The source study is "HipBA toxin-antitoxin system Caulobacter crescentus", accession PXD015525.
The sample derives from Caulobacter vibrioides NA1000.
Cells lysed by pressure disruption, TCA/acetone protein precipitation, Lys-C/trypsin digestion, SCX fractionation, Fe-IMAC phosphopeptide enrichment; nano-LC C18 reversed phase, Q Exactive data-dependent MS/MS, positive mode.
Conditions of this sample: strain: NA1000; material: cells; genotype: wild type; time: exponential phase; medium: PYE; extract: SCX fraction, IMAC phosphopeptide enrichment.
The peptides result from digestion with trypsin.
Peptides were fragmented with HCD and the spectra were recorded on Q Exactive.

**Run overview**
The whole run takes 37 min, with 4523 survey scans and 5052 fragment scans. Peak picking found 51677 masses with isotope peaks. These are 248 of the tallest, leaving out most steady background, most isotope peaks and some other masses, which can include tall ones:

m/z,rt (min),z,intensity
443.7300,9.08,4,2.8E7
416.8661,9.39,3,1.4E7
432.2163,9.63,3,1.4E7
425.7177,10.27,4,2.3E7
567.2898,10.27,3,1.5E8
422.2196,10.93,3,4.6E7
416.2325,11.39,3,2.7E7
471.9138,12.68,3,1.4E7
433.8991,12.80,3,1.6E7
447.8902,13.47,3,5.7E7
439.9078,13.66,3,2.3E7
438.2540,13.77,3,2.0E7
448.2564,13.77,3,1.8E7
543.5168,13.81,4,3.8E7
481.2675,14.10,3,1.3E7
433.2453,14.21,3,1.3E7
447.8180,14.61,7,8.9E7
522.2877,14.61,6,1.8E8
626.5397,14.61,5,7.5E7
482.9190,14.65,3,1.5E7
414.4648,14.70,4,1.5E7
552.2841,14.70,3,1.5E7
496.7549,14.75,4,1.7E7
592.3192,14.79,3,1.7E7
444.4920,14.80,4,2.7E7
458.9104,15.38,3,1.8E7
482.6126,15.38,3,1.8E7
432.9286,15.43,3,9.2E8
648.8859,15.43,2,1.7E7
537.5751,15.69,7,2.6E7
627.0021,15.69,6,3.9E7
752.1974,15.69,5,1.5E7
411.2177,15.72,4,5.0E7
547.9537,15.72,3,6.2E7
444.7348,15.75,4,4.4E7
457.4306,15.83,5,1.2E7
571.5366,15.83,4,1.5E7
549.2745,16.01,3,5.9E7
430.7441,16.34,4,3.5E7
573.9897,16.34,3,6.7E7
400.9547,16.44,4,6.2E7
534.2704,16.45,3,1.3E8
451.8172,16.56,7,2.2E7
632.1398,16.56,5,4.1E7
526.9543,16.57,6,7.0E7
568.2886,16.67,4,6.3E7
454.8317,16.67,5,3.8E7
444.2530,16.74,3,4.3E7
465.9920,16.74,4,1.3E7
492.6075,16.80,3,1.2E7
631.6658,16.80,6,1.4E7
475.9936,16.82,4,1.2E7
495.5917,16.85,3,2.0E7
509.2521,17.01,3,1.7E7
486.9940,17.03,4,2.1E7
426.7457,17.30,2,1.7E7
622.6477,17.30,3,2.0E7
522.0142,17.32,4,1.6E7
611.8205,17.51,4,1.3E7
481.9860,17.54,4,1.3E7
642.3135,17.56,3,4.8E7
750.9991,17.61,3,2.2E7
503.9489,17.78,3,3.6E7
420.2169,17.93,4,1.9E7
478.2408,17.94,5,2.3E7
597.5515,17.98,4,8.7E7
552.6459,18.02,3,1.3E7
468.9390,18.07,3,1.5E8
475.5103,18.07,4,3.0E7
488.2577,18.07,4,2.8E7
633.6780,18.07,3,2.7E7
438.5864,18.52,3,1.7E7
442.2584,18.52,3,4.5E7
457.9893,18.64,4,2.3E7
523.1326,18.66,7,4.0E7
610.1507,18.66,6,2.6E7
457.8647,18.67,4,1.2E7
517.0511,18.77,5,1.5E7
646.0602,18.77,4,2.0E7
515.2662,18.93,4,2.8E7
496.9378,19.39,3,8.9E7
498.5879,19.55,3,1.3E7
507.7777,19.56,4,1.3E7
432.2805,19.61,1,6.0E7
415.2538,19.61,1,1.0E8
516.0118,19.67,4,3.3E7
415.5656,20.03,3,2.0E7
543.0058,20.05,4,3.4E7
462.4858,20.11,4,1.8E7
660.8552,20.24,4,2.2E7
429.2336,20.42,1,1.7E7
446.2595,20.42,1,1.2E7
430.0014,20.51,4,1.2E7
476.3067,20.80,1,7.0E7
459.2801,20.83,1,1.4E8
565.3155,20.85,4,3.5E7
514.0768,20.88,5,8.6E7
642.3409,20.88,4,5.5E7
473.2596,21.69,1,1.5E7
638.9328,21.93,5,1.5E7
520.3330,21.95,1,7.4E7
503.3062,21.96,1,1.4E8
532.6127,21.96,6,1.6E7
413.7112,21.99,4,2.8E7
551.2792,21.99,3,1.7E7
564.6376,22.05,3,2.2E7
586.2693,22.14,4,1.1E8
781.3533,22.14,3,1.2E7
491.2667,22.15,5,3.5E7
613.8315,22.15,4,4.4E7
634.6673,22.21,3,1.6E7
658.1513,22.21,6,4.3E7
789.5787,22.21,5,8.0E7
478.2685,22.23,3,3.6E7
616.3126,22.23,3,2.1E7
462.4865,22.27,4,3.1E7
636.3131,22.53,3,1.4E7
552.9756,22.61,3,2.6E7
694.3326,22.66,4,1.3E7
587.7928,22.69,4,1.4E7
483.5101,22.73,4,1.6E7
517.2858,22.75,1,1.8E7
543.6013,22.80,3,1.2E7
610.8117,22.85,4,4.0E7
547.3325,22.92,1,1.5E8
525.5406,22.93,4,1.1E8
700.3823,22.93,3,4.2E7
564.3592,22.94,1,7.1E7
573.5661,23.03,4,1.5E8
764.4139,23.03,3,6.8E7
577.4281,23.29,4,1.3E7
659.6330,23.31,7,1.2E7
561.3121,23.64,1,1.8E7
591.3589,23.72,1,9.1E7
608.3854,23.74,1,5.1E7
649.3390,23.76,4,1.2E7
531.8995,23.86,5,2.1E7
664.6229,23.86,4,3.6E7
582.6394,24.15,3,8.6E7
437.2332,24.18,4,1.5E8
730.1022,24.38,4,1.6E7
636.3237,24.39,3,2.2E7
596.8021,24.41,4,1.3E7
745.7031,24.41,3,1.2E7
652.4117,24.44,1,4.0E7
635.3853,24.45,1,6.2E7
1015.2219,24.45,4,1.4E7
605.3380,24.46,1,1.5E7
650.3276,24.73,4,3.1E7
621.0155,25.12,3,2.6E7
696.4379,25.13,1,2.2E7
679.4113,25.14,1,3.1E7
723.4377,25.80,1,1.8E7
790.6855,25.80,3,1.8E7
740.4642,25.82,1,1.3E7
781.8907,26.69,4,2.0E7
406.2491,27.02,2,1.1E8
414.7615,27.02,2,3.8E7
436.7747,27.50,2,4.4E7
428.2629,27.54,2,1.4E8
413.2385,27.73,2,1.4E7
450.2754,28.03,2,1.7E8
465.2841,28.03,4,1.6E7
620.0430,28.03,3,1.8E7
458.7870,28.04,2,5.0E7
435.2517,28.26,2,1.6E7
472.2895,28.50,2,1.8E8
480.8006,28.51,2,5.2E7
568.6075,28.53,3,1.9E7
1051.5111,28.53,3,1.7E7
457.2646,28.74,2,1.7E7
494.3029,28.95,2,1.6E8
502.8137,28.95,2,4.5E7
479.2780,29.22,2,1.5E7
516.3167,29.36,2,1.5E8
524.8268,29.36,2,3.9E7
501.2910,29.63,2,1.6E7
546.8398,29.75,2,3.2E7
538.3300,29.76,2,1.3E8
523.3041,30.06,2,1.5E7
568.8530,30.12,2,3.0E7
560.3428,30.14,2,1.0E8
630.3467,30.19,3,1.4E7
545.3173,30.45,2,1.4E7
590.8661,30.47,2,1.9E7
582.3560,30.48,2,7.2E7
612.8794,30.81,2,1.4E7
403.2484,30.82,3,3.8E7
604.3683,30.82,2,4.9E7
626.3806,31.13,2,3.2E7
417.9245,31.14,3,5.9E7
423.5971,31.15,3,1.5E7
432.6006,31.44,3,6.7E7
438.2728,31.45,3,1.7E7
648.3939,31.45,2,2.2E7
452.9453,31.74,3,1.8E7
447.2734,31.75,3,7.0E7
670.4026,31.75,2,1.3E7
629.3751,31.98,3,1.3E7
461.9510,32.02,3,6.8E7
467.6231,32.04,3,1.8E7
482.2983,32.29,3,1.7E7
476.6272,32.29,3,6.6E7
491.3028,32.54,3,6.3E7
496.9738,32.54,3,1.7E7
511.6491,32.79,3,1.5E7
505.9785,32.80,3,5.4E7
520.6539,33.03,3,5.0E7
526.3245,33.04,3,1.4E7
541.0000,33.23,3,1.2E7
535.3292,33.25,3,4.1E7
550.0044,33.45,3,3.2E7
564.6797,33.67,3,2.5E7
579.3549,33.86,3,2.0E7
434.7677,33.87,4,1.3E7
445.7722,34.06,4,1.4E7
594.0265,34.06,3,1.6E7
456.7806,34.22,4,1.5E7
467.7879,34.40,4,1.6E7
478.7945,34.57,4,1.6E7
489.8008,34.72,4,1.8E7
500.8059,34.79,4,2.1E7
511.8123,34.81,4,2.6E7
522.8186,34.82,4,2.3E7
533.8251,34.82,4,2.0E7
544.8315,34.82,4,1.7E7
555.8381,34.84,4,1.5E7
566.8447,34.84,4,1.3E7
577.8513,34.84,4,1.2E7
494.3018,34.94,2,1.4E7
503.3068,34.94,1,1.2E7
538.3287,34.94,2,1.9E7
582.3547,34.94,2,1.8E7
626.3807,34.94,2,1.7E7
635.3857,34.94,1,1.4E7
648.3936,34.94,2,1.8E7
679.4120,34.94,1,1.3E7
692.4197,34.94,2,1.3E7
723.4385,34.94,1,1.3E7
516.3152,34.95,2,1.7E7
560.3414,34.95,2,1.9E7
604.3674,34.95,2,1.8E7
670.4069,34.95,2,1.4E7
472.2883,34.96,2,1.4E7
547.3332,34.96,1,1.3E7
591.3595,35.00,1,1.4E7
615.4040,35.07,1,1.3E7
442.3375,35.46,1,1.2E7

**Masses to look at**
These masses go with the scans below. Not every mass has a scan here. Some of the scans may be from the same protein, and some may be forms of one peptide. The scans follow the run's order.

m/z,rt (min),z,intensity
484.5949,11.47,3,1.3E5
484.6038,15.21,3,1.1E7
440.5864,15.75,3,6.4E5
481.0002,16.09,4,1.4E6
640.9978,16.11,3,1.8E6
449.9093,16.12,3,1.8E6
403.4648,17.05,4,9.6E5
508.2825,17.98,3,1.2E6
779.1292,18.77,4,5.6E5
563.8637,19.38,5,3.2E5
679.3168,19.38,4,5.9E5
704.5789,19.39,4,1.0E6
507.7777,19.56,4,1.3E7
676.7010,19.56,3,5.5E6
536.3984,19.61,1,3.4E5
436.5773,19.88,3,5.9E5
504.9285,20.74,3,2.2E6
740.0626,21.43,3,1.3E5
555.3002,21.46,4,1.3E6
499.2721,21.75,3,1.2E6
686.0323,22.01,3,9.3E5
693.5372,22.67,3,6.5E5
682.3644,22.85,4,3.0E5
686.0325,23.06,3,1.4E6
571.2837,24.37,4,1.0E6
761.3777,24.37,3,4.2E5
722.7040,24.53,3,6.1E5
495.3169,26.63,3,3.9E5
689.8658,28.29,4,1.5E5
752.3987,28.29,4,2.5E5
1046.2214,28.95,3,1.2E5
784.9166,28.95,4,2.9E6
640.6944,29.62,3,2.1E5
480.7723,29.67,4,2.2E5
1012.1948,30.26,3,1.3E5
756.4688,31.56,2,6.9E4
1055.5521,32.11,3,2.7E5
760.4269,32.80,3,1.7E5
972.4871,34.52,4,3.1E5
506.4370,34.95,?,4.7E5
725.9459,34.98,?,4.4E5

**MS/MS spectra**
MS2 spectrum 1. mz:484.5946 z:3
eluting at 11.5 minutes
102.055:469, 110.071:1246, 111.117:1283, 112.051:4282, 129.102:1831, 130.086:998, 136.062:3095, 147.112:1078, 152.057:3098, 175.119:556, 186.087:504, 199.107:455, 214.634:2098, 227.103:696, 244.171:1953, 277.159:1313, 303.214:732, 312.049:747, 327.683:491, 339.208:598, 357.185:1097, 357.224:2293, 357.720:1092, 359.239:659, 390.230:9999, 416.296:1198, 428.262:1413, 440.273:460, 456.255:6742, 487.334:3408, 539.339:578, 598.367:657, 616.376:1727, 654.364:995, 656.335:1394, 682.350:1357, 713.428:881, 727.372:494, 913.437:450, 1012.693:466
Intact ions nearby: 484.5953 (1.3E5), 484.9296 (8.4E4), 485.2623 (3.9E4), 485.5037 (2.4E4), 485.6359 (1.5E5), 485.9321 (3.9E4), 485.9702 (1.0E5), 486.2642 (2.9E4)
Putative peptide: RGVVEDAADVHRK - 0.90
Protein: Metallo-dependent hydrolase (CCNA_03225, A0A0H3CCS1)
Interpreted peaks: 147.11 = y1, 303.21 = y2, 440.27 = y3, 539.34 = y4, 654.36 = y5, 327.68 = y5^2+, 656.34 = b6, 727.37 = b7, 913.44 = b9, 129.10 = y1-18, 130.09 = y1-17, 102.06 = immonium E, 110.07 = immonium H

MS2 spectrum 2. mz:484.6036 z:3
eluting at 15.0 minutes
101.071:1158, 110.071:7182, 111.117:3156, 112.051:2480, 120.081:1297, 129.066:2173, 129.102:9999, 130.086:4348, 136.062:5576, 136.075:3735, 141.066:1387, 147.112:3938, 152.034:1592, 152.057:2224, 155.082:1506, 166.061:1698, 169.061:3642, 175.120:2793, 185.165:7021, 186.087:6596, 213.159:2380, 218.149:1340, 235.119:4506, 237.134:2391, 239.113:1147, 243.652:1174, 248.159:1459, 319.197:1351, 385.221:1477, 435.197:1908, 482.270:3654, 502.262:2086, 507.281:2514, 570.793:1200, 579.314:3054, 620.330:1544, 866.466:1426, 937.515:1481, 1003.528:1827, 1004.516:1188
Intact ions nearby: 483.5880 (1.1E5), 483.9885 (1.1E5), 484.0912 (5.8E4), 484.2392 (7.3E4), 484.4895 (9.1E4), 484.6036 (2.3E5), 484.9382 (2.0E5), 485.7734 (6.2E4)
Putative peptide: IVVHHSSLPYTAK - 0.99
Protein: Phosphoribosyl-AMP cyclohydrolase (CCNA_01348, A0A0H3C7P3)
Interpreted peaks: 147.11 = y1, 218.15 = y2, 319.20 = y3, 482.27 = y4, 579.31 = y5, 866.47 = y8, 1003.53 = y9, 502.26 = y9^2+, 570.79 = y10^2+, 620.33 = y11^2+, 213.16 = b2, 129.10 = y1-18, 130.09 = y1-17, 185.17 = a2, 237.13 = internal VH, 110.07 = immonium H, 136.08 = immonium Y

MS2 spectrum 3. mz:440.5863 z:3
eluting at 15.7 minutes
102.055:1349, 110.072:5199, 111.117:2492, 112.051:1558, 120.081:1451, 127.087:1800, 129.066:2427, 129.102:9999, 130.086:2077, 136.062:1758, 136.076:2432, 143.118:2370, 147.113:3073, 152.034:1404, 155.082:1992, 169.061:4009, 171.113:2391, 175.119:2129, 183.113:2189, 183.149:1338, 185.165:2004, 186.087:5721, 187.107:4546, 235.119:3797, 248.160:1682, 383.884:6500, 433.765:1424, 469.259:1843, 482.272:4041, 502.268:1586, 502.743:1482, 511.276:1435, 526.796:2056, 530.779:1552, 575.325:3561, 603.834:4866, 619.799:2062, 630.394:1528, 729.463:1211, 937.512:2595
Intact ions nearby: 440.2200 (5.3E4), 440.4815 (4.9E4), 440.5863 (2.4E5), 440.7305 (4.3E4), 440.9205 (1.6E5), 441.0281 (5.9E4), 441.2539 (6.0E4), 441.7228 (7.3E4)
Putative peptide: LGPGEHVVRLDK - 0.99
Protein: Endoglucanase E (CCNA_02538, A0A0H3CAX0)
Interpreted peaks: 147.11 = y1, 630.39 = y5, 729.46 = y6, 433.77 = y7^2+, 526.80 = y9^2+, 575.33 = y10^2+, 383.88 = y10^3+, 603.83 = y11^2+, 171.11 = b2, 129.10 = y1-18, 130.09 = y1-17, 143.12 = a2, 102.06 = immonium E, 110.07 = immonium H

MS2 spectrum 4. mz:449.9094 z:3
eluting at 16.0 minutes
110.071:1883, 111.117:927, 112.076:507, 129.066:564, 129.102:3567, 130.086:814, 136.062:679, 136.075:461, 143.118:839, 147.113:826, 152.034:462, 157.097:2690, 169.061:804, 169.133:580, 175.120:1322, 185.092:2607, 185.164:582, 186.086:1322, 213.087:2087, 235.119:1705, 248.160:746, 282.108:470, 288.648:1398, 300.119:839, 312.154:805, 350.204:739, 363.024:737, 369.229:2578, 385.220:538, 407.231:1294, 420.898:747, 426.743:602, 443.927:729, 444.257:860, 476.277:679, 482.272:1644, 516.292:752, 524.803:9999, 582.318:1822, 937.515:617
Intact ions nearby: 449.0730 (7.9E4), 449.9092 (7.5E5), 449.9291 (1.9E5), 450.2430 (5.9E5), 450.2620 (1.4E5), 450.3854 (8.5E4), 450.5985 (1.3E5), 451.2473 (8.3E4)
Putative peptide: SPDPVDIHVGRR - 0.99
Protein: HipB-family transcriptional regulator (CCNA_02755, A0A0H3CBD7)
Interpreted peaks: 175.12 = y1, 369.23 = y6^2+, 426.74 = y7^2+, 476.28 = y8^2+, 524.80 = y9^2+, 350.20 = y9^3+, 582.32 = y10^2+, 420.90 = y11^3+, 185.09 = b2, 300.12 = b3, 516.29 = y9-17^2+, 282.11 = b3-18, 157.10 = a2, 213.09 = internal PD, 312.15 = internal DPV, 110.07 = immonium H

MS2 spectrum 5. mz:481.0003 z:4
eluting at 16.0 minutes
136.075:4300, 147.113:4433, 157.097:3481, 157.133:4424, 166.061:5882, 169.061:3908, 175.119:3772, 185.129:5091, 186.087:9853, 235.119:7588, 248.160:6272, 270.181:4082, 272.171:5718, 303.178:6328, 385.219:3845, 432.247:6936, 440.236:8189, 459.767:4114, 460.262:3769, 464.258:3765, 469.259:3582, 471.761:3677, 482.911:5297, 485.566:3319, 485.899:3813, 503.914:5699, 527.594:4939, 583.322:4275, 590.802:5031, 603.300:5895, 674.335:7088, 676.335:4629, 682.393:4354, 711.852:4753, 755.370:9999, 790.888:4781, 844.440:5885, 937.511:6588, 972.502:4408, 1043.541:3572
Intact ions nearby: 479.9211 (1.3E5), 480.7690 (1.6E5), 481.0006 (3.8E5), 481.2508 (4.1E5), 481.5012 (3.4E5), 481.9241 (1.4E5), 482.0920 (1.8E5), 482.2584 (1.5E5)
Putative peptide: GVIAASAGNHAQGLAYHGAR - 0.99
Protein: L-threonine dehydratase catabolic TdcB (CCNA_03750, A0A0H3CE74)
Interpreted peaks: 175.12 = y1, 303.18 = y3, 440.24 = y4, 603.30 = y5, 674.34 = y6, 844.44 = y8, 972.50 = y9, 1043.54 = y10, 590.80 = y11^2+, 676.34 = y13^2+, 711.85 = y14^2+, 755.37 = y15^2+, 503.91 = y15^3+, 790.89 = y16^2+, 527.59 = y16^3+, 157.10 = b2, 270.18 = b3, 157.13 = internal IA-28, 185.13 = internal IA, 186.09 = internal QG, 136.08 = immonium Y

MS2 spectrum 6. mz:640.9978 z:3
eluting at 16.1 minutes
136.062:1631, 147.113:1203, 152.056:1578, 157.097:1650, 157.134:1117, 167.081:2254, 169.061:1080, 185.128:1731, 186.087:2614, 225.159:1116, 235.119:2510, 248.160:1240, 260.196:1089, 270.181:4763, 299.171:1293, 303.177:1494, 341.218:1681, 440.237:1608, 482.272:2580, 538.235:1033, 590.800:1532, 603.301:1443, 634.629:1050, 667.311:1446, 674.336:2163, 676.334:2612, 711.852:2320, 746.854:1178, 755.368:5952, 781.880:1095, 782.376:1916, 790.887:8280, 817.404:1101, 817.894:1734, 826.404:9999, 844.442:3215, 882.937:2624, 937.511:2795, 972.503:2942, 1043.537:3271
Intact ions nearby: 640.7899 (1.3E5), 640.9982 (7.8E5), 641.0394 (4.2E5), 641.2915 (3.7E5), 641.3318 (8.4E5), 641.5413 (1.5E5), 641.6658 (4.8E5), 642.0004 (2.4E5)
The same neutral mass as scan 5, in a different charge state and at about the same time. Recurring here: that scan's y8, y9, y10, y11^2+, y13^2+, y14^2+, y15^2+ and y16^2+.
Putative peptide: GVIAASAGNHAQGLAYHGAR - 0.99
Protein: L-threonine dehydratase catabolic TdcB (CCNA_03750, A0A0H3CE74)
Interpreted peaks: 303.18 = y3, 440.24 = y4, 603.30 = y5, 674.34 = y6, 844.44 = y8, 972.50 = y9, 1043.54 = y10, 590.80 = y11^2+, 676.33 = y13^2+, 711.85 = y14^2+, 755.37 = y15^2+, 790.89 = y16^2+, 826.40 = y17^2+, 157.10 = b2, 270.18 = b3, 341.22 = b4, 746.85 = y15-17^2+, 781.88 = y16-18^2+, 782.38 = y16-17^2+, 817.40 = y17-18^2+, 817.89 = y17-17^2+, 157.13 = internal IA-28, 185.13 = internal IA, 186.09 = internal QG, 299.17 = internal QGL

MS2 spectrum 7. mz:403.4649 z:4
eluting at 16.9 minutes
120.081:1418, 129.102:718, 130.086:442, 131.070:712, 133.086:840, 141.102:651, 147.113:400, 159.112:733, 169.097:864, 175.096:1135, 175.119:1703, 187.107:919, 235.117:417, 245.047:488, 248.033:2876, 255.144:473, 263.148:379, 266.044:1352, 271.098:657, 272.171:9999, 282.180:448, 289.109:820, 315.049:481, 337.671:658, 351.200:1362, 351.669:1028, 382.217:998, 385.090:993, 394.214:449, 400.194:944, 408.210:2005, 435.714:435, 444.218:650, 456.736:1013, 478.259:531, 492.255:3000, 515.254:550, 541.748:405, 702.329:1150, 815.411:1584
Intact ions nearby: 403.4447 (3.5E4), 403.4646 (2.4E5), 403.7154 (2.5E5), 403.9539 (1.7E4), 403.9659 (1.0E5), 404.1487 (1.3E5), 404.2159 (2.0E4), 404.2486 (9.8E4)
Putative peptide: IAHDQHLPALAGDPR - 0.50 or IAHDQHLPAIAGDPR - 0.50
The I/L forms fit the peaks equally well.
Protein: D-galactose 1-dehydrogenase (CCNA_01018, A0A0H3C753)
Interpreted peaks (best match): 175.12 = y1, 272.17 = y2, 444.22 = y4, 515.25 = y5, 702.33 = b6, 351.67 = b6^2+, 815.41 = b7, 408.21 = b7^2+, 456.74 = b8^2+, 492.26 = b9^2+, 255.14 = y2-17, 141.10 = internal PA-28, 169.10 = internal PA, 282.18 = internal LPA

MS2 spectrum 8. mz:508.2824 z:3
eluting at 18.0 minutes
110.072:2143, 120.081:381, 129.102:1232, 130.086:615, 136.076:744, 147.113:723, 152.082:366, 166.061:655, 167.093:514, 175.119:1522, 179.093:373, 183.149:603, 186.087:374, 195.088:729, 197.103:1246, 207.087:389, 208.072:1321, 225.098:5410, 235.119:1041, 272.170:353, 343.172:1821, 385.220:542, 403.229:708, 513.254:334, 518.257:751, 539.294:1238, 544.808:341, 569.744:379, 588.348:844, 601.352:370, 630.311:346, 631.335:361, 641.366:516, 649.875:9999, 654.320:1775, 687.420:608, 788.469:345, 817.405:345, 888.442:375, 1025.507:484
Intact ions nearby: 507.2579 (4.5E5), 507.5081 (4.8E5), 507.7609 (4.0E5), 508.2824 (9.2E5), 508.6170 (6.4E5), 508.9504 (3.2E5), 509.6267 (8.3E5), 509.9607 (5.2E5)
Putative peptide: SHPLSSERIEVLR - 0.90
Protein: Zinc metalloprotease (CCNA_01955, A0A0H3C7U4)
Interpreted peaks: 175.12 = y1, 544.81 = y9^2+, 601.35 = y10^2+, 649.88 = y11^2+, 225.10 = b2, 641.37 = y11-17^2+, 207.09 = b2-18, 197.10 = a2, 235.12 = internal HP, 110.07 = immonium H
Looks chimeric with: RDAPVDLPHHAGELDVER [z=4] - 343.17 = b3, 403.23 = y3, 518.26 = y4, 539.29 = b5, 654.32 = b6, 817.41 = y7, 888.44 = y8, 1025.51 = y9

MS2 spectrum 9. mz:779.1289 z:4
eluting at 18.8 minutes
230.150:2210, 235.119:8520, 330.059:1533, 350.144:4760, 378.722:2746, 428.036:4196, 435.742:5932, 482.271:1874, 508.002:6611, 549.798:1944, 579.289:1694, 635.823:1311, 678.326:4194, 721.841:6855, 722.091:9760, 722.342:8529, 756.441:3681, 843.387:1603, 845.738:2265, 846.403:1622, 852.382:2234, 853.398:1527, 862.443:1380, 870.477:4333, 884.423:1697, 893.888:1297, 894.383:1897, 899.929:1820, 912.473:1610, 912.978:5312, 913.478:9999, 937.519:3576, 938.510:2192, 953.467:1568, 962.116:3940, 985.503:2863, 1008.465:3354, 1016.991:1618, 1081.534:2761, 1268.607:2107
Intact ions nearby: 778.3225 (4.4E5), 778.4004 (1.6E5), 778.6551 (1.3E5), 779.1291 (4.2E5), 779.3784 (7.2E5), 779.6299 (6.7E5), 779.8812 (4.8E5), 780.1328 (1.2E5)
Putative peptide: TKPHDPLYEPHLDGQDGDLDGGPGERVAK - 0.90
Protein: Pseudouridine synthase (CCNA_00230, A0A0H3C6A3)
Interpreted peaks: 756.44 = y7, 378.72 = y7^2+, 870.48 = y9, 435.74 = y9^2+, 985.50 = y10, 549.80 = y11^2+, 635.82 = y13^2+, 843.39 = y17^2+, 899.93 = y18^2+, 1016.99 = y20^2+, 678.33 = y20^3+, 845.74 = y24^3+, 962.12 = y27^3+, 721.84 = y27^4+, 230.15 = b2, 579.29 = b5, 1081.53 = b9, 1008.47 = b18^2+, 350.14 = internal PHD, 722.09 = y27^4+ 13C, 722.34 = y27^4+ 13C2

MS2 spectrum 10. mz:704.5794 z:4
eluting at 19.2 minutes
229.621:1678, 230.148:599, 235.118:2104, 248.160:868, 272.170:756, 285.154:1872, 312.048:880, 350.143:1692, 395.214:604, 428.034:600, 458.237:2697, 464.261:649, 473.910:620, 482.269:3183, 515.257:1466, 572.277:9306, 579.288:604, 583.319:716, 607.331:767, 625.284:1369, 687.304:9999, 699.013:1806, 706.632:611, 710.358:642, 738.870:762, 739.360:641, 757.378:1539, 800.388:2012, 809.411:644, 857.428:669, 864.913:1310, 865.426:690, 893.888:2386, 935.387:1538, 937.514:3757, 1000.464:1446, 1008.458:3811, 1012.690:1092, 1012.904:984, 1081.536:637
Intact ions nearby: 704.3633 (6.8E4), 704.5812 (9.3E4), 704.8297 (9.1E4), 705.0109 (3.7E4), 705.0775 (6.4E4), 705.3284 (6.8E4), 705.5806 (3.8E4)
Against scan 9, this peptide measures about 298.20 Da lighter. Recurring here: scan 9's b2, b5, b9 and b18^2+. Moved by the same mass, divided by the ion's charge: that scan's y7 to 458.24 (y4 here), y7^2+ to 229.62 (y4^2+ here), y9 to 572.28 (y6 here), y10 to 687.30 (y7 here).
Putative peptide: TKPHDPLYEPHLDGQDGDLDGGPGER - 0.90
Protein: Pseudouridine synthase (CCNA_00230, A0A0H3C6A3)
Interpreted peaks: 458.24 = y4, 229.62 = y4^2+, 515.26 = y5, 572.28 = y6, 687.30 = y7, 800.39 = y8, 230.15 = b2, 464.26 = b4, 579.29 = b5, 395.21 = b7^2+, 1081.54 = b9, 864.91 = b15^2+, 1008.46 = b18^2+, 235.12 = internal PH, 350.14 = internal PHD

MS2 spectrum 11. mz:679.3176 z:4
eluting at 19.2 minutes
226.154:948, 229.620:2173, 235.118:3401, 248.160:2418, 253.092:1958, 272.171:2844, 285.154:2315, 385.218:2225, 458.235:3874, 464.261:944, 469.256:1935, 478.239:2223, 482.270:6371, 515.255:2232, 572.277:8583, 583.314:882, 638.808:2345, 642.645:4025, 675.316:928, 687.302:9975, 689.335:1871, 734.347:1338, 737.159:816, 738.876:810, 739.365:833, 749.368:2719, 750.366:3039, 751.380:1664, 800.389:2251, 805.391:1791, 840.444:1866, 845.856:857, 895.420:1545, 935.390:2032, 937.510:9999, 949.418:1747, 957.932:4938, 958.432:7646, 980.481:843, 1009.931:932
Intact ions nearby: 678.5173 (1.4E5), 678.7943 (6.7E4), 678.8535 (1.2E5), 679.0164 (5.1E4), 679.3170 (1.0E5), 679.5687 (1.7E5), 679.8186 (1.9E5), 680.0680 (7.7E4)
Relative to scan 10, this peptide measures about 101.05 Da lighter. The two peak together, so the shorter may have broken off the longer in the ion source. Recurring here: that scan's y4, y4^2+, y5, y6, y7 and y8. Moved by the same mass, divided by the ion's charge: that scan's b5 to 478.24 (b4 here), b9 to 980.48 (b8 here), b18^2+ to 957.93 (b17^2+ here).
Putative peptide: KPHDPLYEPHLDGQDGDLDGGPGER - 0.90
Protein: Pseudouridine synthase (CCNA_00230, A0A0H3C6A3)
Interpreted peaks: 458.24 = y4, 229.62 = y4^2+, 515.26 = y5, 572.28 = y6, 687.30 = y7, 800.39 = y8, 226.15 = b2, 478.24 = b4, 980.48 = b8, 750.37 = b13^2+, 957.93 = b17^2+, 805.39 = b14-18^2+, 949.42 = b17-17^2+, 958.43 = b17^2+ 13C

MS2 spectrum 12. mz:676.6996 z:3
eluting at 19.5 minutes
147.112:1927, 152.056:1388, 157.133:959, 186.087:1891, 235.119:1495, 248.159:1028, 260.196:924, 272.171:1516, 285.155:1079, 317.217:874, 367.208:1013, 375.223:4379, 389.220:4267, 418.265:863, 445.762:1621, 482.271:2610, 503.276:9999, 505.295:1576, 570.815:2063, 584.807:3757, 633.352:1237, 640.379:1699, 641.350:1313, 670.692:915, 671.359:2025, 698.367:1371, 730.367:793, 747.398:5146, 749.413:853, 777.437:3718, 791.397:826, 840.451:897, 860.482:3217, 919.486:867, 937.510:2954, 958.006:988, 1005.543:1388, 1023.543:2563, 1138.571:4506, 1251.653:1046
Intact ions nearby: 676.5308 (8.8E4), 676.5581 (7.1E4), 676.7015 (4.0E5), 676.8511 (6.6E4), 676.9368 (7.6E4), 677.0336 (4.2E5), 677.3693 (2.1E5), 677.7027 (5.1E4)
Putative peptide: LATRPTHLDYLNQSTGLK - 0.99
Protein: YciI-like protein (CCNA_00067, A0A0H3C3P4)
Interpreted peaks: 147.11 = y1, 260.20 = y2, 317.22 = y3, 418.27 = y4, 505.30 = y5, 633.35 = y6, 747.40 = y7, 860.48 = y8, 1023.54 = y9, 1138.57 = y10, 1251.65 = y11, 958.01 = y17^2+, 640.38 = b6, 777.44 = b7, 389.22 = b7^2+, 445.76 = b8^2+, 1005.54 = b9, 503.28 = b9^2+, 584.81 = b10^2+, 641.35 = b11^2+, 698.37 = b12^2+, 730.37 = y7-17, 157.13 = a2, 670.69 = p-18^3+

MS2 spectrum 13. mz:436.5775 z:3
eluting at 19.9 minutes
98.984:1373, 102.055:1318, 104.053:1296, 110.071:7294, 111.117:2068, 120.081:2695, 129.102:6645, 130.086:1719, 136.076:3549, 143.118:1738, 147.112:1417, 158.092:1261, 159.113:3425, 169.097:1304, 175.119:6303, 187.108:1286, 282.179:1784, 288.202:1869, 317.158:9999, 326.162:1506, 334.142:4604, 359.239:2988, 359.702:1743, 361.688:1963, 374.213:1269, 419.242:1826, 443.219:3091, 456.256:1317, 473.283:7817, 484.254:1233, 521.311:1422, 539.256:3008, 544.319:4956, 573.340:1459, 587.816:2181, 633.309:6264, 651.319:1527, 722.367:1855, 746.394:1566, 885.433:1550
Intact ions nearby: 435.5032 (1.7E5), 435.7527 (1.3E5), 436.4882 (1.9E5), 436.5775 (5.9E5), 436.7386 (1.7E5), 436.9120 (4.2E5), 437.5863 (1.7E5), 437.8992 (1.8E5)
Putative peptide: EHRLDLANALR - 0.99
Protein: Acetyltransferase, GNAT family (CCNA_00859, A0A0H3C7Z7)
Interpreted peaks: 175.12 = y1, 288.20 = y2, 359.24 = y3, 473.28 = y4, 544.32 = y5, 521.31 = y9^2+, 651.32 = b5, 326.16 = b5^2+, 158.09 = y1-17, 456.26 = y4-17, 633.31 = b5-18, 317.16 = b5-18^2+, 746.39 = b6-18, 102.06 = a1, 110.07 = immonium H
Looks chimeric with: KYPAIVSVYGGPHAQR [z=4] - 374.21 = y3, 573.34 = b5, 722.37 = y7, 885.43 = y8

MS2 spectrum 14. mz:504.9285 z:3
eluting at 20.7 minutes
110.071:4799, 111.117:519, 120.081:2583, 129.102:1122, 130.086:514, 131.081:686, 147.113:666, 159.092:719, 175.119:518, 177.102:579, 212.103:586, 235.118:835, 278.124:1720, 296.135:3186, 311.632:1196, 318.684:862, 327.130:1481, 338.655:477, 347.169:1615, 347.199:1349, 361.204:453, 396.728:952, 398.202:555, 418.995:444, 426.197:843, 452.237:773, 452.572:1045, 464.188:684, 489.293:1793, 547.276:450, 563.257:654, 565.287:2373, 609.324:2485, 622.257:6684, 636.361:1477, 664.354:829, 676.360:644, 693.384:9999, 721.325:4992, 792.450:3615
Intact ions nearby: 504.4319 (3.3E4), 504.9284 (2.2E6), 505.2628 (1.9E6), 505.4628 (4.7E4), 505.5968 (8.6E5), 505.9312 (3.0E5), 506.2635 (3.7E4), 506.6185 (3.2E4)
Putative peptide: SAHPNDVVGFWRK - 0.99
Protein: DUF924 domain-containing protein (CCNA_02206, A0A0H3CA39)
Interpreted peaks: 147.11 = y1, 489.29 = y3, 636.36 = y4, 318.68 = y4^2+, 693.38 = y5, 347.20 = y5^2+, 792.45 = y6, 396.73 = y6^2+, 609.32 = y10^2+, 452.24 = y11^3+, 296.14 = b3, 622.26 = b6, 311.63 = b6^2+, 721.33 = b7, 129.10 = y1-18, 130.09 = y1-17, 676.36 = y5-17, 278.12 = b3-18, 131.08 = a2, 212.10 = internal PN, 235.12 = internal HP, 327.13 = internal PND, 426.20 = internal PNDV, 464.19 = internal HPND, 547.28 = internal GFWR, 110.07 = immonium H, 120.08 = immonium F, 159.09 = immonium W, 452.57 = y11^3+ 13C

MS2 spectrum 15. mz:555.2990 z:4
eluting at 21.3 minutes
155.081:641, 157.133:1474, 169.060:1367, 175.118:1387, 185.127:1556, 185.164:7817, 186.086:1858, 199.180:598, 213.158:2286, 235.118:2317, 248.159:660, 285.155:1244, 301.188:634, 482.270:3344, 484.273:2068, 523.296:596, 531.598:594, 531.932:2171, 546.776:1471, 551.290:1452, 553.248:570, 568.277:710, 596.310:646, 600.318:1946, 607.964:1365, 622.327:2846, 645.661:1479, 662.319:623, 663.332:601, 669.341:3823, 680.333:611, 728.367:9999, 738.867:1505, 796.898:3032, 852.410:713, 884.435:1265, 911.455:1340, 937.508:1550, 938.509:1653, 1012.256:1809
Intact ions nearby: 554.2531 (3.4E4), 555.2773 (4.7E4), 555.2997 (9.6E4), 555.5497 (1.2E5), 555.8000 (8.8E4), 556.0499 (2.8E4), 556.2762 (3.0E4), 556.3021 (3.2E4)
Putative peptide: VIALTQHPDFEPTNPNRLR - 0.90
Protein: Aminopeptidase N (pepN, P37893)
Interpreted peaks: 175.12 = y1, 484.27 = y8^2+, 622.33 = y10^2+, 728.37 = y12^2+, 796.90 = y13^2+, 531.60 = y13^3+, 911.46 = y15^2+, 607.96 = y15^3+, 645.66 = y16^3+, 669.34 = y17^3+, 213.16 = b2, 852.41 = y14-17^2+, 185.16 = a2, 157.13 = internal IA-28, 185.13 = internal IA, 235.12 = internal HP

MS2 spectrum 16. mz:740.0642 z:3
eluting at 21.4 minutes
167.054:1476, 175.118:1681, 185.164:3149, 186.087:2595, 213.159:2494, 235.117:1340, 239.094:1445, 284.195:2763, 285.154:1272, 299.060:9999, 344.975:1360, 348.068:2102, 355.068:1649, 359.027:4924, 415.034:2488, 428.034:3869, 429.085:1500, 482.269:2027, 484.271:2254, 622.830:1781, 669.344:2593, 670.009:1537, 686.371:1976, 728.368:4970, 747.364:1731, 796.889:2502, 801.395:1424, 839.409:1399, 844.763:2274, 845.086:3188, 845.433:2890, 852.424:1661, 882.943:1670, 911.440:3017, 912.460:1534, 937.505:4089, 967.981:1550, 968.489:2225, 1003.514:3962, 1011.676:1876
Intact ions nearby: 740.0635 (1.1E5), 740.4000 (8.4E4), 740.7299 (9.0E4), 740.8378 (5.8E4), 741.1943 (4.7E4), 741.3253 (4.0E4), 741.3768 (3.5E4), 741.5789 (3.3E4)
The same neutral mass as scan 15, at another charge and at about the same time. The peaks in common include scan 15's b2, y1, y8^2+, y12^2+, y13^2+, y15^2+ and y17^3+.
Putative peptide: VIALTQHPDFEPTNPNRLR - 0.90
Protein: Aminopeptidase N (pepN, P37893)
Interpreted peaks: 175.12 = y1, 484.27 = y8^2+, 728.37 = y12^2+, 796.89 = y13^2+, 911.44 = y15^2+, 967.98 = y16^2+, 1003.51 = y17^2+, 669.34 = y17^3+, 213.16 = b2, 284.20 = b3, 852.42 = y14-17^2+, 185.16 = a2, 968.49 = y16^2+ 13C

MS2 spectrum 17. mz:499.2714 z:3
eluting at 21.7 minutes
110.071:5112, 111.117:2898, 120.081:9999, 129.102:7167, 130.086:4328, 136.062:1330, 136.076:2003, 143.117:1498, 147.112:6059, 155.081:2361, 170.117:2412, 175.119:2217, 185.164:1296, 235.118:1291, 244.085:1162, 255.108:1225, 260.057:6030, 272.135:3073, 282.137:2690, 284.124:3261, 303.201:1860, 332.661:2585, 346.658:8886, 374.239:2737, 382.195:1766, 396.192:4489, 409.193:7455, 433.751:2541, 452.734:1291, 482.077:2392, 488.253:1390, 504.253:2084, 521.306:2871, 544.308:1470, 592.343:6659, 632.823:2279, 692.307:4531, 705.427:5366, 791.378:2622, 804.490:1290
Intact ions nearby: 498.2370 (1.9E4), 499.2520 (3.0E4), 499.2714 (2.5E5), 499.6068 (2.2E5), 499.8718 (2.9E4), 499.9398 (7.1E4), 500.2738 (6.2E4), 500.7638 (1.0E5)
Putative peptide: DRHPGEVLAFAGVK - 0.99
Protein: Methyltransferase (CCNA_01415, A0A0H3C813)
Interpreted peaks: 147.11 = y1, 303.20 = y3, 374.24 = y4, 521.31 = y5, 592.34 = y6, 705.43 = y7, 804.49 = y8, 544.31 = y11^2+, 272.14 = b2, 409.19 = b3, 282.14 = b5^2+, 692.31 = b6, 346.66 = b6^2+, 791.38 = b7, 396.19 = b7^2+, 452.73 = b8^2+, 488.25 = b9^2+, 129.10 = y1-18, 130.09 = y1-17, 255.11 = b2-17, 155.08 = internal PG, 235.12 = internal HP, 284.12 = internal PGE, 110.07 = immonium H, 120.08 = immonium F

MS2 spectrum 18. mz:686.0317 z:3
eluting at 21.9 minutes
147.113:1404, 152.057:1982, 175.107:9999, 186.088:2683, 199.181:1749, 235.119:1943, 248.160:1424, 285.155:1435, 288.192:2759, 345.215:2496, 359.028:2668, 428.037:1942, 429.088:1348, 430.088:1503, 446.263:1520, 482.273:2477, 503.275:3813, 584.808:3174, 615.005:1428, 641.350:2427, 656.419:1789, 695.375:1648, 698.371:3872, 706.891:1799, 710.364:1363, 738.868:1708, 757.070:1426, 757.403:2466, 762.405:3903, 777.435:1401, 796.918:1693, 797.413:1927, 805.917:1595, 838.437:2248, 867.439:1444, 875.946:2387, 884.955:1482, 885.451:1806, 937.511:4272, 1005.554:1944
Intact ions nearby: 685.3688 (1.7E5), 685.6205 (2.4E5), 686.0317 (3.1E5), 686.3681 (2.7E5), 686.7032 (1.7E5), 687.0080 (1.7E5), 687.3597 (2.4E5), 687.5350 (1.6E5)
Putative peptide: unidentified

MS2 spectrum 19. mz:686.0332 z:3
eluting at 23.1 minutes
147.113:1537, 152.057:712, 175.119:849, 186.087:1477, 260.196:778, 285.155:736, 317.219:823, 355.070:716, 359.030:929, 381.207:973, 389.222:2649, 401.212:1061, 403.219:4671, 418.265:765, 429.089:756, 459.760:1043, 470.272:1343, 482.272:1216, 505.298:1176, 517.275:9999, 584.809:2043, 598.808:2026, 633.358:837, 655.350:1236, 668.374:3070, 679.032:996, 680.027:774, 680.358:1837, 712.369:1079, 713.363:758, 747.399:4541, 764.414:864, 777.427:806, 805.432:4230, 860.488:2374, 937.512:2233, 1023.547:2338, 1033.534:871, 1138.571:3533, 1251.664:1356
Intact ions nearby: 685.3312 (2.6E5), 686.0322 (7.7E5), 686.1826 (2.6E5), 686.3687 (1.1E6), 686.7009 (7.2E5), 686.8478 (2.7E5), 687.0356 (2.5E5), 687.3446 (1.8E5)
Against scan 12, the neutral mass is about 28.00 Da heavier. Shared peaks include that scan's y4, y5, y6, y7, y8, y9, y10 and y11. Moved by the same mass, divided by the ion's charge: that scan's b6 to 668.37, b7 to 805.43, b7^2+ to 403.22, b8^2+ to 459.76, b9 to 1033.53.
Putative peptide: (+27.99)-LATRPTHLDYLNQSTGLK - 0.85
Protein: YciI-like protein (CCNA_00067, A0A0H3C3P4)
Interpreted peaks: 147.11 = y1, 260.20 = y2, 317.22 = y3, 418.27 = y4, 505.30 = y5, 633.36 = y6, 747.40 = y7, 860.49 = y8, 1023.55 = y9, 1138.57 = y10, 1251.66 = y11, 470.27 = b4, 668.37 = b6, 805.43 = b7, 403.22 = b7^2+, 459.76 = b8^2+, 1033.53 = b9, 517.28 = b9^2+, 598.81 = b10^2+, 655.35 = b11^2+, 712.37 = b12^2+, 680.03 = p-18^3+, 680.36 = p-17^3+

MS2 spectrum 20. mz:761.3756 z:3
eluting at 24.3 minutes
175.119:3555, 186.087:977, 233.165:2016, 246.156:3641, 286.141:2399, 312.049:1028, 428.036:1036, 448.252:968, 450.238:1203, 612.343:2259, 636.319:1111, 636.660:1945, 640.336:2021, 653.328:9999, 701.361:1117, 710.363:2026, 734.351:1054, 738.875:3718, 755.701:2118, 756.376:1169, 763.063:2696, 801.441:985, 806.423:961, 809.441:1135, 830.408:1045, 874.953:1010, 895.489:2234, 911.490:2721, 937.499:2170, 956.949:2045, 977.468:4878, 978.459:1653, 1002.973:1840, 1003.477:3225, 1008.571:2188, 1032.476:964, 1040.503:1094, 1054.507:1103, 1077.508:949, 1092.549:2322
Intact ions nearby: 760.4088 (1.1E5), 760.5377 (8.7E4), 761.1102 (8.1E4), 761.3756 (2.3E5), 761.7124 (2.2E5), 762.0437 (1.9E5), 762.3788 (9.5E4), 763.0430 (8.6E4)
Putative peptide: LFSEATRGDGERFWMQPVR - 0.60
Protein: DUF1491 domain-containing protein (CCNA_01118, A0A0H3C766), if the peptide is right
Interpreted peaks: 175.12 = y1, 653.33 = y10^2+, 977.47 = b9, 1054.51 = b18^2+, 1002.97 = y17-17^2+, 233.17 = a2, 755.70 = p-17^3+, 1003.48 = y17-17^2+ 13C

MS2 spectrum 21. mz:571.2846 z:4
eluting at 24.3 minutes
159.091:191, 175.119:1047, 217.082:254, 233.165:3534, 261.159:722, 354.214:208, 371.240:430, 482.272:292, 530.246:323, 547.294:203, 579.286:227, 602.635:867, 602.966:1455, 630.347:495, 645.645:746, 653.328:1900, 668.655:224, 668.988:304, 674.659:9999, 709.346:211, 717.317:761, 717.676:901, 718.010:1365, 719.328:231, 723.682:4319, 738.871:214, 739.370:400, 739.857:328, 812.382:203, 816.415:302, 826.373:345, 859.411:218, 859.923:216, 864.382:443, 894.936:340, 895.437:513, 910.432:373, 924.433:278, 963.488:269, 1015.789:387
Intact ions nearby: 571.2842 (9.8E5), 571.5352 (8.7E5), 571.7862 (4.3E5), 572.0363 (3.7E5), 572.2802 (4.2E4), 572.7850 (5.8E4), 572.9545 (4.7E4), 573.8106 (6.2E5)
Putative peptide: LFSEATRGDGERFWMQPVR - 0.99
Protein: DUF1491 domain-containing protein (CCNA_01118, A0A0H3C766)
Interpreted peaks: 175.12 = y1, 371.24 = y3, 816.42 = y6, 963.49 = y7, 653.33 = y10^2+, 602.64 = y15^3+, 645.65 = y16^3+, 674.66 = y17^3+, 723.68 = y18^3+, 261.16 = b2, 354.21 = y3-17, 482.27 = y4-17, 859.41 = y14-17^2+, 894.94 = y15-17^2+, 233.17 = a2, 217.08 = internal SE, 159.09 = immonium W, 602.97 = y15^3+ 13C, 895.44 = y15-17^2+ 13C

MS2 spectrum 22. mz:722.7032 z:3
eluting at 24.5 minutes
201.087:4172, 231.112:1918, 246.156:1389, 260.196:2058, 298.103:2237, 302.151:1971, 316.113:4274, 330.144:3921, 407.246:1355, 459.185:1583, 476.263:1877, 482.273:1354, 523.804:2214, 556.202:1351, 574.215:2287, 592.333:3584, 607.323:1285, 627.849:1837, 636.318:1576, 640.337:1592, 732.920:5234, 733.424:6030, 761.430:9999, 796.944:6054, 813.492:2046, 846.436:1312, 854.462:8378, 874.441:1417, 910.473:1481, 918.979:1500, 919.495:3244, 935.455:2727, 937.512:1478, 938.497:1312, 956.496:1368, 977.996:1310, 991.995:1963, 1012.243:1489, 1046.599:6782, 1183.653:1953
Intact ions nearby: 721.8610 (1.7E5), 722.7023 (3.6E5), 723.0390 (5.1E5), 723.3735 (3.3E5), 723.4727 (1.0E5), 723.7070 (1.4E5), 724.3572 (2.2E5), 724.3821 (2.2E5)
Putative peptide: (-17.03)-QFAEDAGPLAHPVRPSSYLK - 0.90
Protein: Aminopeptidase N (pepN, P37893)
Interpreted peaks: 260.20 = y2, 1046.60 = y9, 523.80 = y9^2+, 1183.65 = y10, 592.33 = y10^2+, 627.85 = y11^2+, 732.92 = y13^2+, 761.43 = y14^2+, 796.94 = y15^2+, 854.46 = y16^2+, 918.98 = y17^2+, 330.14 = b3, 459.19 = b4, 574.22 = b5, 910.47 = y17-17^2+, 556.20 = b5-18, 231.11 = a2, 302.15 = a3, 201.09 = internal AE, 298.10 = internal AED-18, 316.11 = internal AED, 733.42 = y13^2+ 13C

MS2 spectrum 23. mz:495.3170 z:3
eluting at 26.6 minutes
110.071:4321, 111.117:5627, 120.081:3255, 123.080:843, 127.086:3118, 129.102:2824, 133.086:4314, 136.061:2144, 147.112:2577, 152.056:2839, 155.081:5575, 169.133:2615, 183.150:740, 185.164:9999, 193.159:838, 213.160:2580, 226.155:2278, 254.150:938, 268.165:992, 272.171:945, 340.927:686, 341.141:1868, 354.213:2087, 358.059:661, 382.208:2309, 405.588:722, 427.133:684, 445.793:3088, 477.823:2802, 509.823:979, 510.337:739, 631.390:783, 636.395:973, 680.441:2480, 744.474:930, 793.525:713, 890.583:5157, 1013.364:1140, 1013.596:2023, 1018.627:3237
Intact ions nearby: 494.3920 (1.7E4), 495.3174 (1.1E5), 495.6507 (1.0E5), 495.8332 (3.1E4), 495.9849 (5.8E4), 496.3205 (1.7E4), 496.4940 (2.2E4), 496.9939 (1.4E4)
Putative peptide: VLGPVGAPIGLHLIK - 0.99
Protein: Acetyltransferase, GNAT family (CCNA_00859, A0A0H3C7Z7)
Interpreted peaks: 147.11 = y1, 510.34 = y4, 680.44 = y6, 793.53 = y7, 890.58 = y8, 445.79 = y8^2+, 1018.63 = y10, 509.82 = y10^2+, 405.59 = y12^3+, 636.40 = y13^2+, 213.16 = b2, 129.10 = y1-18, 185.16 = a2, 254.15 = internal GPV, 268.17 = internal LGP, 631.39 = internal PIGLHL, 110.07 = immonium H

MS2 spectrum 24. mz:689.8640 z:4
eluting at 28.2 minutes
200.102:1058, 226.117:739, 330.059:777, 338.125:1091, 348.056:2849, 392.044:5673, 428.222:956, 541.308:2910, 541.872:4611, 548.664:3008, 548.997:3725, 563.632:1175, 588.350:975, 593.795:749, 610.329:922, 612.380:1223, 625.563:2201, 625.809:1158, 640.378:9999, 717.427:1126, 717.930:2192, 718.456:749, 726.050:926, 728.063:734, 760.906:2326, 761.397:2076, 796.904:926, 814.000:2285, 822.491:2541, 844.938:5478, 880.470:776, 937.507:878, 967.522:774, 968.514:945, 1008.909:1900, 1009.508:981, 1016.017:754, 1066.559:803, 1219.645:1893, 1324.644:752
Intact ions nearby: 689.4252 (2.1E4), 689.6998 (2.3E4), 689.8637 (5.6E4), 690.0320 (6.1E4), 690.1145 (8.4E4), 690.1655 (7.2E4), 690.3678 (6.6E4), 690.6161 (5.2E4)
Putative peptide: ARAEIVPTETPAGPFPLEVWRYEK - 0.90
Protein: Acetyltransferase, GNAT family (CCNA_00859, A0A0H3C7Z7)
Interpreted peaks: 880.47 = y6, 1009.51 = y7, 1219.65 = y9, 610.33 = y9^2+, 760.91 = y12^2+, 844.94 = y14^2+, 563.63 = y14^3+, 428.22 = b4, 541.31 = b5, 640.38 = b6, 967.52 = b9, 612.38 = a6, 226.12 = internal PAG

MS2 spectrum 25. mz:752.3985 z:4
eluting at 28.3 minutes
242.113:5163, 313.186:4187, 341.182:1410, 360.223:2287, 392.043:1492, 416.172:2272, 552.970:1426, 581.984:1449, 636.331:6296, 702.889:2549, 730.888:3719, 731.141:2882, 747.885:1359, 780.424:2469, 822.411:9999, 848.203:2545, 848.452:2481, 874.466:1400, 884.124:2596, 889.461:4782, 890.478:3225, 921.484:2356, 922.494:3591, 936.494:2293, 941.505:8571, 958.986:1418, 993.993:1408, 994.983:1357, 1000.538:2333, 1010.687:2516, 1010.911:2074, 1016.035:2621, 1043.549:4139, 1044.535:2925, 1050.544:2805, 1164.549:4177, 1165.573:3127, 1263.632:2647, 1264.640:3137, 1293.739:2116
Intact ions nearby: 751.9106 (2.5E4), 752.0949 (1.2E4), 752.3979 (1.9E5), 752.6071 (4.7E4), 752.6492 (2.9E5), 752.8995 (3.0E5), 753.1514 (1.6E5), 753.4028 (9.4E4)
Putative peptide: SPGVTVRPIITLGGEHEVNEVWFENVK - 0.90
Protein: Acyl-CoA dehydrogenase (CCNA_01368, A0A0H3C7R5)
Interpreted peaks: 360.22 = y3, 636.33 = y5, 822.41 = y6, 921.48 = y7, 1164.55 = y9, 1263.63 = y10, 993.99 = y17^2+, 889.46 = y23^3+, 922.49 = y24^3+, 941.51 = y25^3+, 242.11 = b3, 341.18 = b4, 581.98 = b17^3+, 1043.55 = b20^2+, 313.19 = a4, 747.89 = p-18^4+, 1264.64 = y10 13C

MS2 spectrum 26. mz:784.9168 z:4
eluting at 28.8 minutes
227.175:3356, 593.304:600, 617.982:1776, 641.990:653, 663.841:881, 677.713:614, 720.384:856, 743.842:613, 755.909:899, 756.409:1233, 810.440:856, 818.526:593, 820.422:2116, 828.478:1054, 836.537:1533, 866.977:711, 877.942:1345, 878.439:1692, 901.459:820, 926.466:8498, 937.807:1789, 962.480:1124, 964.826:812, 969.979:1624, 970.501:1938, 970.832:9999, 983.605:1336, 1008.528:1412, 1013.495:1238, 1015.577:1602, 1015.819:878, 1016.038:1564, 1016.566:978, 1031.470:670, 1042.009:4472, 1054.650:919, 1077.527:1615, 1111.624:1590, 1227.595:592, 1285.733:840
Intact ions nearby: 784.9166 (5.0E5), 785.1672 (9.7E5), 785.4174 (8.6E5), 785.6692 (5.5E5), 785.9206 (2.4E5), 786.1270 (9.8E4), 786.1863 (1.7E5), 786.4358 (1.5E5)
Putative peptide: IIVGRPVTFAGSSPDEALALTRYEAAFER - 0.99
Protein: Chaperone protein dnaK (CCNA_01543, A0A0H3C6X4)
Interpreted peaks: 593.30 = y5, 663.84 = y11^2+, 720.38 = y12^2+, 755.91 = y13^2+, 820.42 = y14^2+, 877.94 = y15^2+, 926.47 = y16^2+, 617.98 = y16^3+, 969.98 = y17^2+, 1013.50 = y18^2+, 1042.01 = y19^2+, 1077.53 = y20^2+, 937.81 = y26^3+, 970.83 = y27^3+, 1008.53 = y28^3+, 227.18 = b2, 836.54 = b8, 983.61 = b9, 1054.65 = b10, 1285.73 = b13, 818.53 = b8-18, 756.41 = y13^2+ 13C, 878.44 = y15^2+ 13C

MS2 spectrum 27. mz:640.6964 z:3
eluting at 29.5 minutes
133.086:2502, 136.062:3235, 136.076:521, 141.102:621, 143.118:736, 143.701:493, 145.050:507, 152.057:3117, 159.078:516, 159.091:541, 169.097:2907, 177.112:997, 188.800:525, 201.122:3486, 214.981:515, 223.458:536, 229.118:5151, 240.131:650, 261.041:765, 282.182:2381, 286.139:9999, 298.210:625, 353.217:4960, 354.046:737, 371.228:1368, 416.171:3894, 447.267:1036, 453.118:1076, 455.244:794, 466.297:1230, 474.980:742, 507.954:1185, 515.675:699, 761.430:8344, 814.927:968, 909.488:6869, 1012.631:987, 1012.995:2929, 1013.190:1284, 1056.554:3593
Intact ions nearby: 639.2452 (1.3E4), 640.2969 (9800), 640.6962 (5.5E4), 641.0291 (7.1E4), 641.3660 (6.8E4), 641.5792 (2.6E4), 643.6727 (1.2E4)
Putative peptide: DLGIPAIAIFPHIDGSRK - 0.90
Protein: Delta-aminolevulinic acid dehydratase (CCNA_01409, A0A0H3C809)
Interpreted peaks: 447.27 = y4, 909.49 = y8, 455.24 = y8^2+, 1056.55 = y9, 761.43 = y14^2+, 229.12 = b2, 286.14 = b3, 201.12 = a2, 141.10 = internal PA-28, 169.10 = internal PA, 282.18 = internal IPA, 298.21 = internal IAI, 353.22 = internal PAIA

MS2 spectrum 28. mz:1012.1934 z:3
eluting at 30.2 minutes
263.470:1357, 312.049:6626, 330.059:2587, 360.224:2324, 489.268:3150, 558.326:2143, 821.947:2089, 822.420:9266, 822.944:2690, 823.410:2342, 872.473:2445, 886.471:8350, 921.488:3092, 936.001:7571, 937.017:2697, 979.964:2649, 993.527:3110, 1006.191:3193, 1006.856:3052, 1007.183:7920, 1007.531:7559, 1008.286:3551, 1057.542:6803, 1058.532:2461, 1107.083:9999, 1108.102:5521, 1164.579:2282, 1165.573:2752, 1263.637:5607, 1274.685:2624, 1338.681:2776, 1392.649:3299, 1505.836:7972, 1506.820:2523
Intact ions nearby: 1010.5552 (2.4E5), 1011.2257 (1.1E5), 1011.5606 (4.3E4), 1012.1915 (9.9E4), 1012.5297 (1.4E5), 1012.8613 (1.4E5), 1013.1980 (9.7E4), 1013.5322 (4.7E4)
Putative peptide: no reliable match

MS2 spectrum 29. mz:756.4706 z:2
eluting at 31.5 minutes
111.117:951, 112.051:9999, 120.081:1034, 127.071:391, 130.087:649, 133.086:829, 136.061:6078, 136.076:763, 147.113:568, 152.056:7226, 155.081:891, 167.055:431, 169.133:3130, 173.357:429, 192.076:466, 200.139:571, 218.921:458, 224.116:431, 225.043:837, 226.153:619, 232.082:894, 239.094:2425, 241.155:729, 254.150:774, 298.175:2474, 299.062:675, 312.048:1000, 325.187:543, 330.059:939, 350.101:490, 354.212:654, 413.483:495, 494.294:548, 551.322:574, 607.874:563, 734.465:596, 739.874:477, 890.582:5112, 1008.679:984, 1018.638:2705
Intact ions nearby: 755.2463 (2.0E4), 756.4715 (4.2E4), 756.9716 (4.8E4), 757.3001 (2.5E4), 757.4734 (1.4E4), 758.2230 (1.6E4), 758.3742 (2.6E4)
Putative peptide: (+27.99)-VLGPVGAPIGLHLIK - 0.40
Protein: Acetyltransferase, GNAT family (CCNA_00859, A0A0H3C7Z7), if the peptide is right
Interpreted peaks: 147.11 = y1, 890.58 = y8, 1018.64 = y10, 241.16 = b2, 298.18 = b3, 494.29 = b5, 551.32 = b6, 130.09 = y1-17, 254.15 = internal GPV, 325.19 = internal PVGA

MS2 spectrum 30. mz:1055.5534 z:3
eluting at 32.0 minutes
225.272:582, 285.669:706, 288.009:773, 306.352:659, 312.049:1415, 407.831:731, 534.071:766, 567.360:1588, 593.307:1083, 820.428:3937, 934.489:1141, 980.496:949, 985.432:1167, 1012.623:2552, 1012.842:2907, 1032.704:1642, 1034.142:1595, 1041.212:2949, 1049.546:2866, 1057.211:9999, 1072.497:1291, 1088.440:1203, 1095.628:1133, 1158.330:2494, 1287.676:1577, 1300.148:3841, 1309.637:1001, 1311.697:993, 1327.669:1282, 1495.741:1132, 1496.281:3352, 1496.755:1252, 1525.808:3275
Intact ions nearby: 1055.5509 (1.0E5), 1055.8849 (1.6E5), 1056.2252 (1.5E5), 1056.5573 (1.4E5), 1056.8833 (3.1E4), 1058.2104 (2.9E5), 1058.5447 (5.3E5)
Putative peptide: (+27.99)-IIVGRPVTFAGSSPDEALALTRYEAAFER - 0.30
Protein: Chaperone protein dnaK (CCNA_01543, A0A0H3C6X4), if the peptide is right
Interpreted peaks: 593.31 = y5, 820.43 = y14^2+, 567.36 = b5, 1525.81 = b15, 1049.55 = p-18^3+

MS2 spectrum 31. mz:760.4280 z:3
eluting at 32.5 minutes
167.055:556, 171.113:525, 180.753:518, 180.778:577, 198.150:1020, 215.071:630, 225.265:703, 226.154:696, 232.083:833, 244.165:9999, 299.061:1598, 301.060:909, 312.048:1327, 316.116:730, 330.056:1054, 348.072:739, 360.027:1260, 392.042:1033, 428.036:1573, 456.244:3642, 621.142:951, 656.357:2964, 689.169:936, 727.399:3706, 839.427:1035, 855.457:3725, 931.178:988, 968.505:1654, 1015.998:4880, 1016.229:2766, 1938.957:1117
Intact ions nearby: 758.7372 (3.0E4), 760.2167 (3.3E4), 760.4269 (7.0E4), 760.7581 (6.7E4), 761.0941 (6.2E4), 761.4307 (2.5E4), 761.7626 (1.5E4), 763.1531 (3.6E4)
Putative peptide: GKLPGPLTFTLGEIQASIPDPK - 0.60
Protein: Aspartyl protease (CCNA_03098, A0A0H3CDY0), if the peptide is right
Interpreted peaks: 244.17 = y2, 456.24 = y4, 656.36 = y6, 727.40 = y7, 855.46 = y8, 226.15 = y2-18, 171.11 = internal LG

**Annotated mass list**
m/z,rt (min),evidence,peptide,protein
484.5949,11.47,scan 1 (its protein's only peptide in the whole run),RGVVEDAADVHRK,Metallo-dependent hydrolase (A0A0H3CCS1) (rests on one peptide)
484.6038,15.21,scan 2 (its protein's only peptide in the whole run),IVVHHSSLPYTAK,Phosphoribosyl-AMP cyclohydrolase (A0A0H3C7P3) (rests on one peptide)
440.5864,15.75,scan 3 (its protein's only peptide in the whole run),LGPGEHVVRLDK,Endoglucanase E (A0A0H3CAX0) (rests on one peptide)
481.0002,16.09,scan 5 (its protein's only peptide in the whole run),GVIAASAGNHAQGLAYHGAR,L-threonine dehydratase catabolic TdcB (A0A0H3CE74) (rests on one peptide)
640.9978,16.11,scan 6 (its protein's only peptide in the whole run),GVIAASAGNHAQGLAYHGAR,L-threonine dehydratase catabolic TdcB (A0A0H3CE74) (rests on one peptide)
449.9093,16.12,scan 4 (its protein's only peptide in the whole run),SPDPVDIHVGRR,HipB-family transcriptional regulator (A0A0H3CBD7) (rests on one peptide)
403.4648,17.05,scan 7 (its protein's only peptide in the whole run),IAHDQHLPALAGDPR (I or L uncertain),D-galactose 1-dehydrogenase (A0A0H3C753) (rests on one peptide)
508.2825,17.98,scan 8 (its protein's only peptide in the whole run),SHPLSSERIEVLR,Zinc metalloprotease (A0A0H3C7U4) (rests on one peptide)
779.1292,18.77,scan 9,TKPHDPLYEPHLDGQDGDLDGGPGERVAK,Pseudouridine synthase (A0A0H3C6A3)
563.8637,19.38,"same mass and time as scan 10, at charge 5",TKPHDPLYEPHLDGQDGDLDGGPGER,Pseudouridine synthase (A0A0H3C6A3)
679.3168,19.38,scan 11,KPHDPLYEPHLDGQDGDLDGGPGER,Pseudouridine synthase (A0A0H3C6A3)
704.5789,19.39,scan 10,TKPHDPLYEPHLDGQDGDLDGGPGER,Pseudouridine synthase (A0A0H3C6A3)
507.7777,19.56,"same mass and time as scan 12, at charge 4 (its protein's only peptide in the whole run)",LATRPTHLDYLNQSTGLK,YciI-like protein (A0A0H3C3P4) (rests on one peptide)
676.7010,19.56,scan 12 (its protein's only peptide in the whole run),LATRPTHLDYLNQSTGLK,YciI-like protein (A0A0H3C3P4) (rests on one peptide)
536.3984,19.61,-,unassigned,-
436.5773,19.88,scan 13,EHRLDLANALR,"Acetyltransferase, GNAT family (A0A0H3C7Z7)"
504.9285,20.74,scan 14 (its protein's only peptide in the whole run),SAHPNDVVGFWRK,DUF924 domain-containing protein (A0A0H3CA39) (rests on one peptide)
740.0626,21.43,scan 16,VIALTQHPDFEPTNPNRLR,pepN
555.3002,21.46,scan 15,VIALTQHPDFEPTNPNRLR,pepN
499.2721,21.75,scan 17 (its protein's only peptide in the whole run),DRHPGEVLAFAGVK,Methyltransferase (A0A0H3C813) (rests on one peptide)
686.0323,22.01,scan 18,unassigned,-
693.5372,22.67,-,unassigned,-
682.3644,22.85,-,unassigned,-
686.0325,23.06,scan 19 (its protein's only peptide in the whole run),(+27.99)-LATRPTHLDYLNQSTGLK,YciI-like protein (A0A0H3C3P4) (rests on one peptide)
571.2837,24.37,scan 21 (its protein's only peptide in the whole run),LFSEATRGDGERFWMQPVR,DUF1491 domain-containing protein (A0A0H3C766) (rests on one peptide)
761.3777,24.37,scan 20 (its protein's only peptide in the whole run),LFSEATRGDGERFWMQPVR (uncertain),"DUF1491 domain-containing protein (A0A0H3C766), if the peptide is right (rests on one peptide)"
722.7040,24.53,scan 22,(-17.03)-QFAEDAGPLAHPVRPSSYLK,pepN
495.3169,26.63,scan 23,VLGPVGAPIGLHLIK,"Acetyltransferase, GNAT family (A0A0H3C7Z7)"
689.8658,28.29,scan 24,ARAEIVPTETPAGPFPLEVWRYEK,"Acetyltransferase, GNAT family (A0A0H3C7Z7)"
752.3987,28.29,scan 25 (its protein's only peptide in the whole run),SPGVTVRPIITLGGEHEVNEVWFENVK,Acyl-CoA dehydrogenase (A0A0H3C7R5) (rests on one peptide)
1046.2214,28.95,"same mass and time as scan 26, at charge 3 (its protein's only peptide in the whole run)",IIVGRPVTFAGSSPDEALALTRYEAAFER,Chaperone protein dnaK (A0A0H3C6X4) (rests on one peptide)
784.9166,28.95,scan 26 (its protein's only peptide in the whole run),IIVGRPVTFAGSSPDEALALTRYEAAFER,Chaperone protein dnaK (A0A0H3C6X4) (rests on one peptide)
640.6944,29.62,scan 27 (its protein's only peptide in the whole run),DLGIPAIAIFPHIDGSRK,Delta-aminolevulinic acid dehydratase (A0A0H3C809) (rests on one peptide)
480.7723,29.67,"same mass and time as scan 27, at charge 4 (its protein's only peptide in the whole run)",DLGIPAIAIFPHIDGSRK,Delta-aminolevulinic acid dehydratase (A0A0H3C809) (rests on one peptide)
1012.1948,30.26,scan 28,unassigned,-
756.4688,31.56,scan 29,(+27.99)-VLGPVGAPIGLHLIK (only a guess),"Acetyltransferase, GNAT family (A0A0H3C7Z7), if the peptide is right"
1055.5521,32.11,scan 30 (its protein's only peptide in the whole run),(+27.99)-IIVGRPVTFAGSSPDEALALTRYEAAFER (only a guess),"Chaperone protein dnaK (A0A0H3C6X4), if the peptide is right (rests on one peptide)"
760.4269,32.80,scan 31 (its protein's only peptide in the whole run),GKLPGPLTFTLGEIQASIPDPK (uncertain),"Aspartyl protease (A0A0H3CDY0), if the peptide is right (rests on one peptide)"
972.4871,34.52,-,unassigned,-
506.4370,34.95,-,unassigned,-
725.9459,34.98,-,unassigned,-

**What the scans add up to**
- Scans 9, 10 and 11: 3 peptides of Pseudouridine synthase (CCNA_00230, A0A0H3C6A3). These scans cover residues 2-30 of its 412 residues.
- Scans 13, 23 and 24: 3 peptides of Acetyltransferase, GNAT family (CCNA_00859, A0A0H3C7Z7). These scans cover residues 80-90, 187-201 and 262-285 of its 295 residues. Scan 29 may belong here too.
- Scans 15, 16 and 22: 2 peptides of Aminopeptidase N (pepN, P37893). These scans cover residues 354-373 and 758-776 of its 863 residues.